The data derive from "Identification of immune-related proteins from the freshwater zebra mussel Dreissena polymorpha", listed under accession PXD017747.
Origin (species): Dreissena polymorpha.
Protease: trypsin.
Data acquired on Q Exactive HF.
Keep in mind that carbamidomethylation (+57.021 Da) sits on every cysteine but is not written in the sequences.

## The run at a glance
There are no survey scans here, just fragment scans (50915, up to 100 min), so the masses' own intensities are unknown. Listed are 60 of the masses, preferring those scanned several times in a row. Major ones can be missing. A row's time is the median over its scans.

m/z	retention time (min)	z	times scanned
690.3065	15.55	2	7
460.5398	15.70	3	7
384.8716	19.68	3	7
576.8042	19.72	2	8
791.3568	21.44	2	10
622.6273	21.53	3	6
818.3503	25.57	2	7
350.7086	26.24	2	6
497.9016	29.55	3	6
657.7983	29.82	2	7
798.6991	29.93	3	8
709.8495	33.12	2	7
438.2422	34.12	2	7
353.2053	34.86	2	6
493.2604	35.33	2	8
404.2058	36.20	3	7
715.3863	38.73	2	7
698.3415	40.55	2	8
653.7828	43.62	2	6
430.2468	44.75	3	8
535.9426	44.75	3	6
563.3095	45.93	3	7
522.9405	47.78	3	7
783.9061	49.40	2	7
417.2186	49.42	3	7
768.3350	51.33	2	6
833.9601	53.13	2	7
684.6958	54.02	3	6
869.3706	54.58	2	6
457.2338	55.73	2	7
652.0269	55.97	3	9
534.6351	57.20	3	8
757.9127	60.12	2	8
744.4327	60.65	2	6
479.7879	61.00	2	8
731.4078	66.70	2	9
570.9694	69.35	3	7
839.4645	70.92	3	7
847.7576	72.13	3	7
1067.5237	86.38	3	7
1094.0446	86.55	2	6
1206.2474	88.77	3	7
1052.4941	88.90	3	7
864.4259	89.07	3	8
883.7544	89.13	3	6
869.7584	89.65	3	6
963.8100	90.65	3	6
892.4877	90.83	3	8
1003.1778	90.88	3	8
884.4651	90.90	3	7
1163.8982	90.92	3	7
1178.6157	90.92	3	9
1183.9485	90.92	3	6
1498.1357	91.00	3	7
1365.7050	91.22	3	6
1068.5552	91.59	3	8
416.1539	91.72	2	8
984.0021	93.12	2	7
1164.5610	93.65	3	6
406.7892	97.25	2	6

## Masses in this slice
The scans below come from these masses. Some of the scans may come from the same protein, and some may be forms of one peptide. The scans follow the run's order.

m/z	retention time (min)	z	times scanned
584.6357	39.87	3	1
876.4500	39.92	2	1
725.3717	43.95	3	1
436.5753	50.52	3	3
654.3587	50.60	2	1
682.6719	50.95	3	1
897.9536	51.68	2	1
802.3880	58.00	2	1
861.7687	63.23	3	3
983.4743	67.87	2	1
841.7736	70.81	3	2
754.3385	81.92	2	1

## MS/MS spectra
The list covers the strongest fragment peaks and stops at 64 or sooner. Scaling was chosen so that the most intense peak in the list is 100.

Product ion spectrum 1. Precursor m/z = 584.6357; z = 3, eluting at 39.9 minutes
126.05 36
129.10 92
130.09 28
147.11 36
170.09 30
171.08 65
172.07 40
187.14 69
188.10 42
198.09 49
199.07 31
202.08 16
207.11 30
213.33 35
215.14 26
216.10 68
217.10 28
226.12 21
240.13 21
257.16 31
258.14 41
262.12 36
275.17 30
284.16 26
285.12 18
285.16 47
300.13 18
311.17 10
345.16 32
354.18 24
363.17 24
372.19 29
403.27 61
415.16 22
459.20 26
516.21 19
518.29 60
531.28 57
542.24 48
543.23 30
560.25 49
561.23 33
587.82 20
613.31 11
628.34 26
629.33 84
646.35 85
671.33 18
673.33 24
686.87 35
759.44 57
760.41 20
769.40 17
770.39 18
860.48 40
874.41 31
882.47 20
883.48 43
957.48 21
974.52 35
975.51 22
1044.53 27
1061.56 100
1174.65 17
Proposed peptide: QSFNTLSNTLQDKQK (0.99)
Source protein: VWFD domain-containing protein (DPMN_105036, A0A9D4H8U5)
Explained peaks: 1061.56 -> y9, 129.10 -> y1-H2O, 646.35 -> y5, 629.33 -> y5-NH3, 187.14 -> int(TL-CO), 216.10 -> b2, 403.27 -> y3, 518.29 -> y4, 759.44 -> y6, 531.28 -> y9^2, 198.09 -> b2-H2O, 560.25 -> b5-H2O, 188.10 -> a2, 258.14 -> y2-NH3, 860.48 -> y7, 147.11 -> y1, 262.12 -> int(FN), 974.52 -> y8, 561.23 -> b5-NH3, 345.16 -> b3-H2O, 874.41 -> b8-H2O, 199.07 -> b2-NH3, 257.16 -> y2-H2O, 275.17 -> y2, 372.19 -> int(QDK), 130.09 -> y1-NH3, 1044.53 -> y9-NH3, 628.34 -> y5-H2O, 215.14 -> int(TL), 459.20 -> b4-H2O, 363.17 -> b3, 673.33 -> b6-H2O, 587.82 -> y10^2, 1174.65 -> y10, 202.08 -> int(SN)

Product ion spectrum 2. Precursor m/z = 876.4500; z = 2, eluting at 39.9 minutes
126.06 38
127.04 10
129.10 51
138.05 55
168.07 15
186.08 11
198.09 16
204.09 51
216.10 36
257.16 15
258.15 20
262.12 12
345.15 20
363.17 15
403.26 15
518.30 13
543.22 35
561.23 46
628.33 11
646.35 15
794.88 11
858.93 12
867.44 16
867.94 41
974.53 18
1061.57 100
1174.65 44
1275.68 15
The same neutral mass as scan 1, in a different charge state and at about the same time. Shared peaks include scan 1's b2, b3, y3, y4, y5, y8, y9 and y10.
Proposed peptide: QSFNTLSNTLQDKQK (0.99)
Source protein: VWFD domain-containing protein (DPMN_105036, A0A9D4H8U5)
Explained peaks: 1061.57 -> y9, 129.10 -> y1-H2O, 561.23 -> b5-NH3, 1174.65 -> y10, 867.94 -> precursor-NH3^2, 216.10 -> b2, 345.15 -> b3-H2O, 258.15 -> y2-NH3, 974.53 -> y8, 198.09 -> b2-H2O, 867.44 -> precursor-H2O^2, 646.35 -> y5, 403.26 -> y3, 257.16 -> y2-H2O, 1275.68 -> y11, 363.17 -> b3, 518.30 -> y4, 262.12 -> int(FN), 628.33 -> y5-H2O, 794.88 -> b14-NH3^2

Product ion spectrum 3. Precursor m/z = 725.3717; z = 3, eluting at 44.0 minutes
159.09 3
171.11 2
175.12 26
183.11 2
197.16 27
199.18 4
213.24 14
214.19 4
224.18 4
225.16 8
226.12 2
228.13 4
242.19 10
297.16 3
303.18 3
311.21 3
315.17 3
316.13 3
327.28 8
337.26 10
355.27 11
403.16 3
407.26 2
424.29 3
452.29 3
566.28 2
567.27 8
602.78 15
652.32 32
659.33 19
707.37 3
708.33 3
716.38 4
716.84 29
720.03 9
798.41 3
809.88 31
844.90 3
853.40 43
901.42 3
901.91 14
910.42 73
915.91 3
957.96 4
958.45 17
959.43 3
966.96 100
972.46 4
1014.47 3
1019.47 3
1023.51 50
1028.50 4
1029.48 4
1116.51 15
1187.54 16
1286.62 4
Proposed peptide: KLLNSWEVAGTCRPQMQR (0.99)
Source protein: VWFD domain-containing protein (DPMN_105036, A0A9D4H8U5)
Explained peaks: 966.96 -> y16^2, 910.42 -> y15^2, 1023.51 -> y17^2, 853.40 -> y14^2, 652.32 -> y11^2, 809.88 -> y13^2, 716.84 -> y12^2, 175.12 -> y1, 659.33 -> y5, 1187.54 -> y10-NH3, 1116.51 -> y9-NH3, 602.78 -> y10^2, 901.91 -> y15-NH3^2, 355.27 -> b3, 242.19 -> b2, 337.26 -> b3-H2O, 225.16 -> b2-NH3, 567.27 -> y9^2, 327.28 -> a3, 228.13 -> int(LN), 224.18 -> b2-H2O, 1286.62 -> y11-NH3, 957.96 -> y16-H2O^2, 214.19 -> a2, 159.09 -> immonium W, 452.29 -> b4-NH3, 315.17 -> int(LNS), 297.16 -> int(LNS-H2O), 303.18 -> y2, 316.13 -> int(WE), 403.16 -> int(SWE), 708.33 -> y12-NH3^2, 798.41 -> y6-NH3, 226.12 -> int(PQ), 171.11 -> int(VA)

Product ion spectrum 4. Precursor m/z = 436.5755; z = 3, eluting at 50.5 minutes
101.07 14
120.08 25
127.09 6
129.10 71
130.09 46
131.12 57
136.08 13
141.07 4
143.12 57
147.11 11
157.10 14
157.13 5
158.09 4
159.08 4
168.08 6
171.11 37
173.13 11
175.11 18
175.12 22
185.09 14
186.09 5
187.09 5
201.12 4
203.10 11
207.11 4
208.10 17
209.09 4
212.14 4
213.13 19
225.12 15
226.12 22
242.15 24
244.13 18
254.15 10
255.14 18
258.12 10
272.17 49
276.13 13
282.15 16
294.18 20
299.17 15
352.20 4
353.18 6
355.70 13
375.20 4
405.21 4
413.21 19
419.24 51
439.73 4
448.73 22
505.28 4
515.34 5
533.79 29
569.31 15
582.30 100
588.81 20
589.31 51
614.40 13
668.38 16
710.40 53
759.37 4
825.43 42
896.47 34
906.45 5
Proposed peptide: LQGLADKYFPR (0.99)
Source protein: VWFD domain-containing protein (DPMN_105036, A0A9D4H8U5)
Explained peaks: 582.30 -> y4, 143.12 -> int(GL-CO), 710.40 -> y5, 589.31 -> y10-NH3^2, 419.24 -> y3, 272.17 -> y2, 825.43 -> y6, 171.11 -> int(GL), 896.47 -> y7, 533.79 -> y9^2, 120.08 -> immonium F, 242.15 -> b2, 448.73 -> y7^2, 588.81 -> y10-H2O^2, 413.21 -> y6^2, 255.14 -> y2-NH3, 244.13 -> int(DK), 282.15 -> b3-NH3, 299.17 -> b3, 225.12 -> b2-NH3, 101.07 -> immonium Q, 136.08 -> immonium Y, 355.70 -> y5^2, 186.09 -> int(QG), 439.73 -> y7-H2O^2, 158.09 -> y1-NH3, 505.28 -> y8^2

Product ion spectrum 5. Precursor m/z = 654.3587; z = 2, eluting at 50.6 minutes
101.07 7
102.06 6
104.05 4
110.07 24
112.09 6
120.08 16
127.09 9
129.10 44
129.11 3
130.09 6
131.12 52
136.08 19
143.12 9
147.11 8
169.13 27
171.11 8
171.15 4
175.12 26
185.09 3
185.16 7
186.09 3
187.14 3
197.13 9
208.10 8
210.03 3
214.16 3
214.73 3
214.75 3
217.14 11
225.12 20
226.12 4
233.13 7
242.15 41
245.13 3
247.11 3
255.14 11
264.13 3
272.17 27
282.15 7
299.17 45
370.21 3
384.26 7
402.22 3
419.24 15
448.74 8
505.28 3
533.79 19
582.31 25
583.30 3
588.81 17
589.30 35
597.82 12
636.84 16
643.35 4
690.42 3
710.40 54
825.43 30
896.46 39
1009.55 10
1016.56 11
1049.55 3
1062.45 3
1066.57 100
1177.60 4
Same neutral mass as scan 4, at another charge and at about the same time. Shared peaks include that scan's y3, y4, y5, y6, y7, y7^2, y8^2 and y9^2.
Proposed peptide: LQGLADKYFPR (0.99)
Source protein: VWFD domain-containing protein (DPMN_105036, A0A9D4H8U5)
Explained peaks: 1066.57 -> y9, 710.40 -> y5, 299.17 -> b3, 242.15 -> b2, 896.46 -> y7, 589.30 -> y10-NH3^2, 825.43 -> y6, 272.17 -> y2, 175.12 -> y1, 582.31 -> y4, 225.12 -> b2-NH3, 533.79 -> y9^2, 136.08 -> immonium Y, 588.81 -> y10-H2O^2, 120.08 -> immonium F, 419.24 -> y3, 597.82 -> y10^2, 255.14 -> y2-NH3, 1009.55 -> y8, 143.12 -> int(GL-CO), 448.74 -> y7^2, 171.11 -> int(GL), 282.15 -> b3-NH3, 101.07 -> immonium Q, 112.09 -> immonium R-NH3, 1177.60 -> y10-NH3, 505.28 -> y8^2, 214.16 -> a2, 370.21 -> int(QGLA), 402.22 -> y3-NH3, 129.11 -> immonium R, 186.09 -> int(QG)

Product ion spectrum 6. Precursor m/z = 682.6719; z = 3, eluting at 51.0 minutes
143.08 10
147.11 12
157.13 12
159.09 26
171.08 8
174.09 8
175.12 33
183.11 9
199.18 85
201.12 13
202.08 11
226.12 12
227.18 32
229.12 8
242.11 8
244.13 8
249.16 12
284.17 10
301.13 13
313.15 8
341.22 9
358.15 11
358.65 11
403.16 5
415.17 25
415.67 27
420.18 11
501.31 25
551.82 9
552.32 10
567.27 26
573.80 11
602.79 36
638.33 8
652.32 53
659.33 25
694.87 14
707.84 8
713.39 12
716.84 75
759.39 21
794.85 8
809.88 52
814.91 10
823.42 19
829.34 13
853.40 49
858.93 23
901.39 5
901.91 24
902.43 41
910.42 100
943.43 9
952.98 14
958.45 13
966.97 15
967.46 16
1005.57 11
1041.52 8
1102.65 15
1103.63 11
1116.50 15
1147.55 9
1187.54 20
Relative to scan 3, this peptide measures about 128.10 Da lighter. The peaks in common include scan 3's y5, y9^2, y10^2, y11^2, y12^2, y13^2, y14^2 and y15^2. Shifted by that mass: scan 3's b3 to 227.18 (b2 here).
Proposed peptide: LLNSWEVAGTCRPQMQR (0.99)
Source protein: VWFD domain-containing protein (DPMN_105036, A0A9D4H8U5)
Explained peaks: 910.42 -> y15^2, 199.18 -> a2, 716.84 -> y12^2, 652.32 -> y11^2, 809.88 -> y13^2, 853.40 -> y14^2, 602.79 -> y10^2, 175.12 -> y1, 227.18 -> b2, 159.09 -> immonium W, 567.27 -> y9^2, 659.33 -> y5, 901.91 -> y15-NH3^2, 1187.54 -> y10-NH3, 1116.50 -> y9-NH3, 201.12 -> int(EV-CO), 226.12 -> int(PQ), 202.08 -> int(NS), 341.22 -> b3, 707.84 -> y12-H2O^2, 174.09 -> int(NS-CO), 229.12 -> int(EV), 403.16 -> int(SWE)

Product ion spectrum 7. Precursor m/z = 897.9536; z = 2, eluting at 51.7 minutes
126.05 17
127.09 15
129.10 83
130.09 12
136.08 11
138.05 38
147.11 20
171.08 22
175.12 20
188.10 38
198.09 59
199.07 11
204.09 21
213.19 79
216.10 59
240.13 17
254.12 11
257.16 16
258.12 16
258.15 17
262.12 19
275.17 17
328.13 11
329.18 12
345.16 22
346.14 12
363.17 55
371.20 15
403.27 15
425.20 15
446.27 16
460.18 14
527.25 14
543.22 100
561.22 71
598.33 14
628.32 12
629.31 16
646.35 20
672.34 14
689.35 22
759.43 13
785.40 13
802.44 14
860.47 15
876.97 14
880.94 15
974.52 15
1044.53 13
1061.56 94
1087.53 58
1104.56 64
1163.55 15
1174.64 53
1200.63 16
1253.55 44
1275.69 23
Proposed peptide: unidentified

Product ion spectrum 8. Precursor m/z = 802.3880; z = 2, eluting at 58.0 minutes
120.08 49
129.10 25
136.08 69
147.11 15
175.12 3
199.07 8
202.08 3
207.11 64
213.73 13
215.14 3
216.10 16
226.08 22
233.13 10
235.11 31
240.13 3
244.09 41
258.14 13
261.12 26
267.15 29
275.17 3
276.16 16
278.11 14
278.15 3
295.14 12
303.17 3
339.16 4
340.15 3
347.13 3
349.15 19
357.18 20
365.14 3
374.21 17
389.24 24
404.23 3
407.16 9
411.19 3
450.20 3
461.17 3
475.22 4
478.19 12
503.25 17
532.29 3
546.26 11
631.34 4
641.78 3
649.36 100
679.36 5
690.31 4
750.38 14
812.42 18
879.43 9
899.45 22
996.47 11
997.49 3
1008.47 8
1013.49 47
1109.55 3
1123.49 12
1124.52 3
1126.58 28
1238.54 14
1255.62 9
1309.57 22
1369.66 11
Proposed peptide: AYNELNSYPYLEK (0.99)
Source protein: VWFD domain-containing protein (DPMN_105036, A0A9D4H8U5)
Explained peaks: 649.36 -> y5, 136.08 -> immonium Y, 207.11 -> a2, 1013.49 -> y8, 244.09 -> int(NE), 235.11 -> b2, 1126.58 -> y9, 261.12 -> int(YP), 129.10 -> y1-H2O, 389.24 -> y3, 899.45 -> y7, 226.08 -> int(NE-H2O), 357.18 -> int(NEL), 349.15 -> b3, 812.42 -> y6, 503.25 -> int(PYLE), 374.21 -> int(PYL), 276.16 -> y2, 216.10 -> int(NE-CO), 147.11 -> y1, 278.11 -> int(YN), 258.14 -> y2-H2O, 478.19 -> b4, 1369.66 -> y11, 996.47 -> y8-NH3, 233.13 -> int(YP-CO), 407.16 -> int(YNE), 1255.62 -> y10, 631.34 -> y5-H2O, 339.16 -> int(NEL-H2O), 450.20 -> a4, 1109.55 -> y9-NH3, 202.08 -> int(NS), 461.17 -> b4-NH3, 365.14 -> int(NSY), 347.13 -> int(NSY-H2O)

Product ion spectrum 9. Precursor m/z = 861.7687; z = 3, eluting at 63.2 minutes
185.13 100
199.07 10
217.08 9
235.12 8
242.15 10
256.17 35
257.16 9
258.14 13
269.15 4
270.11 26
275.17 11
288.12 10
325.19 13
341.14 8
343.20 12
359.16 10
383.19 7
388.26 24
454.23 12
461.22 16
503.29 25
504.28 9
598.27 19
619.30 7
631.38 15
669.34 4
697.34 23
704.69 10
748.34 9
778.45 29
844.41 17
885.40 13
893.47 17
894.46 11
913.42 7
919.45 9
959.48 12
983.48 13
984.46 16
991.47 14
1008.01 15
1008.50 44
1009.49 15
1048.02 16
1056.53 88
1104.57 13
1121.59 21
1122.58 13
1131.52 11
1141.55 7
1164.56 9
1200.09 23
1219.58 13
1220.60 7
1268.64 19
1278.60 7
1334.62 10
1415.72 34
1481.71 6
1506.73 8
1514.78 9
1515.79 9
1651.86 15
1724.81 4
Proposed peptide: AIASSM(ox)REELSPIIDTYKE(co2)EIK (0.10); else AIASSM(ox)REELSPIIDTYKEE(co2)IK (0.10)
Localization is not certain.
Source protein: VWFD domain-containing protein (DPMN_105036, A0A9D4H8U5), if the peptide is right
Explained peaks for the leading candidate: 185.13 -> b2, 256.17 -> b3, 1200.09 -> y20^2, 844.41 -> b8-H2O, 325.19 -> b4-H2O, 343.20 -> b4, 1515.79 -> b14 isotope, 1164.56 -> y19^2, 1514.78 -> b14

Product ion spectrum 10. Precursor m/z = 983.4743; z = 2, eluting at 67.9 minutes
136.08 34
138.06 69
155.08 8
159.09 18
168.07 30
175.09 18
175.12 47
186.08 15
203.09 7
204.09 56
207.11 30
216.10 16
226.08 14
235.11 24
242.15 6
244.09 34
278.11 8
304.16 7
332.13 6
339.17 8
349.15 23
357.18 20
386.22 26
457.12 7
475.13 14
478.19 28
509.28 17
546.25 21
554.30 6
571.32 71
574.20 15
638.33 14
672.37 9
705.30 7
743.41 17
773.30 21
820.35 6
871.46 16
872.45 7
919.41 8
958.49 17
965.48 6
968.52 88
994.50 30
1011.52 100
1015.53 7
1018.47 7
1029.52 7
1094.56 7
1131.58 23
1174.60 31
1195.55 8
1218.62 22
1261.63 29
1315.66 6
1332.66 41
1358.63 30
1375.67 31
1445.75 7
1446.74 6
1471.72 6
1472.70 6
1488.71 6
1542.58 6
Against scan 8, this peptide measures about 362.17 Da heavier. Recurring here: scan 8's b2, b3 and b4. Moved by the same mass: that scan's y1 to 509.28 (y3 here), y2 to 638.33 (y4 here), y5 to 1011.52 (y7 here), y6 to 1174.60 (y8 here), y7 to 1261.63 (y9 here).
Proposed peptide: AYNELNSYPYLEK(carb)YR (0.90)
Source protein: VWFD domain-containing protein (DPMN_105036, A0A9D4H8U5)
Explained peaks: 1011.52 -> y7, 175.12 -> y1, 136.08 -> immonium Y, 1375.67 -> y10, 1174.60 -> y8, 207.11 -> a2, 1358.63 -> y10-NH3, 994.50 -> y7-NH3, 1261.63 -> y9, 478.19 -> b4, 235.11 -> b2, 349.15 -> b3, 357.18 -> int(NEL), 509.28 -> y3, 638.33 -> y4, 339.17 -> int(NEL-H2O), 332.13 -> b3-NH3, 1471.72 -> y11-NH3

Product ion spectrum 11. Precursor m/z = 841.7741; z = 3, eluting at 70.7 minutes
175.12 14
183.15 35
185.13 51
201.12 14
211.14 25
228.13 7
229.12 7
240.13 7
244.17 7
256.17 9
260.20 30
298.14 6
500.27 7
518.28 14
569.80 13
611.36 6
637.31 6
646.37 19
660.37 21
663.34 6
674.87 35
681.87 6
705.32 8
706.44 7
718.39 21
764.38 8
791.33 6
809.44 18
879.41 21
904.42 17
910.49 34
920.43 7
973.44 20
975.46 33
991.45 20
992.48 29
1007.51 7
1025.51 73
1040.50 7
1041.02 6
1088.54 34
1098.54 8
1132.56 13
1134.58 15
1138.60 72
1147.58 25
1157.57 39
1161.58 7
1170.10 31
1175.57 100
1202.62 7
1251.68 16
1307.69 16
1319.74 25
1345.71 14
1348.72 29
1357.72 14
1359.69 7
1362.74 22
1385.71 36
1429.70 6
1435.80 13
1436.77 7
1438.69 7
Proposed peptide: AIASSMREELSPIIDTYKEEIK (0.99)
Source protein: VWFD domain-containing protein (DPMN_105036, A0A9D4H8U5)
Explained peaks: 1175.57 -> b11, 1025.51 -> y8, 1138.60 -> y9, 185.13 -> b2, 1157.57 -> b11-H2O, 1385.71 -> b13, 183.15 -> int(PI-CO), 674.87 -> y11^2, 1088.54 -> b10, 910.49 -> y7, 975.46 -> b9, 1170.10 -> y20^2, 260.20 -> y2, 1348.72 -> y11, 211.14 -> int(PI), 1147.58 -> a11, 718.39 -> y12^2, 646.37 -> y5, 809.44 -> y6, 1251.68 -> y10, 1134.58 -> y19^2, 518.28 -> y4, 201.12 -> int(LS), 1357.72 -> a13, 569.80 -> y9^2, 1132.56 -> b20^2, 256.17 -> b3, 1007.51 -> y8-H2O, 500.27 -> y4-H2O, 229.12 -> int(ID), 1161.58 -> y20-NH3^2

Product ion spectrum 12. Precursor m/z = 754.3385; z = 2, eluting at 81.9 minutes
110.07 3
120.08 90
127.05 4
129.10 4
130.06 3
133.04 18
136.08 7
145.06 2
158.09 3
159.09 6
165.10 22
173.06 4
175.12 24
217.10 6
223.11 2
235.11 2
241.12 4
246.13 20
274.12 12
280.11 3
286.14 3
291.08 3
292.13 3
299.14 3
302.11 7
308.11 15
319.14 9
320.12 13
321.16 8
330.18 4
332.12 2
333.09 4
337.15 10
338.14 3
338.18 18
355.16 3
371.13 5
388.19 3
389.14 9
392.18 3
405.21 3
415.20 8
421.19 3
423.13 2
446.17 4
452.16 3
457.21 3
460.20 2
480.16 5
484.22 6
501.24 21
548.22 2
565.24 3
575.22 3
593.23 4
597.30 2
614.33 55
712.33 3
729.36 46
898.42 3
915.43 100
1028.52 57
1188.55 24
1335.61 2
Proposed peptide: GDFCLWDLYYR (0.99)
Source protein: VWFD domain-containing protein (DPMN_105036, A0A9D4H8U5)
Explained peaks: 915.43 -> y6, 120.08 -> immonium F, 1028.52 -> y7, 614.33 -> y4, 729.36 -> y5, 1188.55 -> y8, 175.12 -> y1, 501.24 -> y3, 246.13 -> int(CL-CO), 133.04 -> immonium C(cam), 338.18 -> y2, 308.11 -> int(FC), 320.12 -> b3, 274.12 -> int(CL), 415.20 -> int(LWD), 321.16 -> y2-NH3, 302.11 -> b3-H2O, 136.08 -> immonium Y, 159.09 -> immonium W, 484.22 -> y3-NH3, 480.16 -> b4, 593.23 -> b5, 173.06 -> b2, 292.13 -> a3, 158.09 -> y1-NH3, 898.42 -> y6-NH3, 575.22 -> b5-H2O, 452.16 -> a4, 421.19 -> int(FCL), 565.24 -> a5, 392.18 -> int(DLY), 712.33 -> y5-NH3, 460.20 -> int(CLW), 1335.61 -> y9, 145.06 -> a2, 423.13 -> int(DFC), 597.30 -> y4-NH3

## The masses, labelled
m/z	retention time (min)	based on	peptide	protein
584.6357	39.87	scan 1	QSFNTLSNTLQDKQK	VWFD domain-containing protein (A0A9D4H8U5)
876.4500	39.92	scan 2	QSFNTLSNTLQDKQK	VWFD domain-containing protein (A0A9D4H8U5)
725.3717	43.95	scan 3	KLLNSWEVAGTCRPQMQR	VWFD domain-containing protein (A0A9D4H8U5)
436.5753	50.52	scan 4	LQGLADKYFPR	VWFD domain-containing protein (A0A9D4H8U5)
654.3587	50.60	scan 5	LQGLADKYFPR	VWFD domain-containing protein (A0A9D4H8U5)
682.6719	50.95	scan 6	LLNSWEVAGTCRPQMQR	VWFD domain-containing protein (A0A9D4H8U5)
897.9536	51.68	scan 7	no label	-
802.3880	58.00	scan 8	AYNELNSYPYLEK	VWFD domain-containing protein (A0A9D4H8U5)
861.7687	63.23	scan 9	AIASSM(ox)REELSPIIDTYKE(co2)EIK (only a guess)	VWFD domain-containing protein (A0A9D4H8U5), if the peptide is right
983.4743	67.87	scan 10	AYNELNSYPYLEK(carb)YR	VWFD domain-containing protein (A0A9D4H8U5)
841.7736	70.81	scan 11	AIASSMREELSPIIDTYKEEIK	VWFD domain-containing protein (A0A9D4H8U5)
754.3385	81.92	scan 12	GDFCLWDLYYR	VWFD domain-containing protein (A0A9D4H8U5)

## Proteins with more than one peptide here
- Scans 1, 2, 3, 4, 5, 6, 8, 10, 11 and 12: 8 peptides of VWFD domain-containing protein (DPMN_105036, A0A9D4H8U5). These scans cover residues 967-1003, 1066-1080, 1318-1339 and 1513-1530 of its 1910 residues. Scan 9 may belong here too.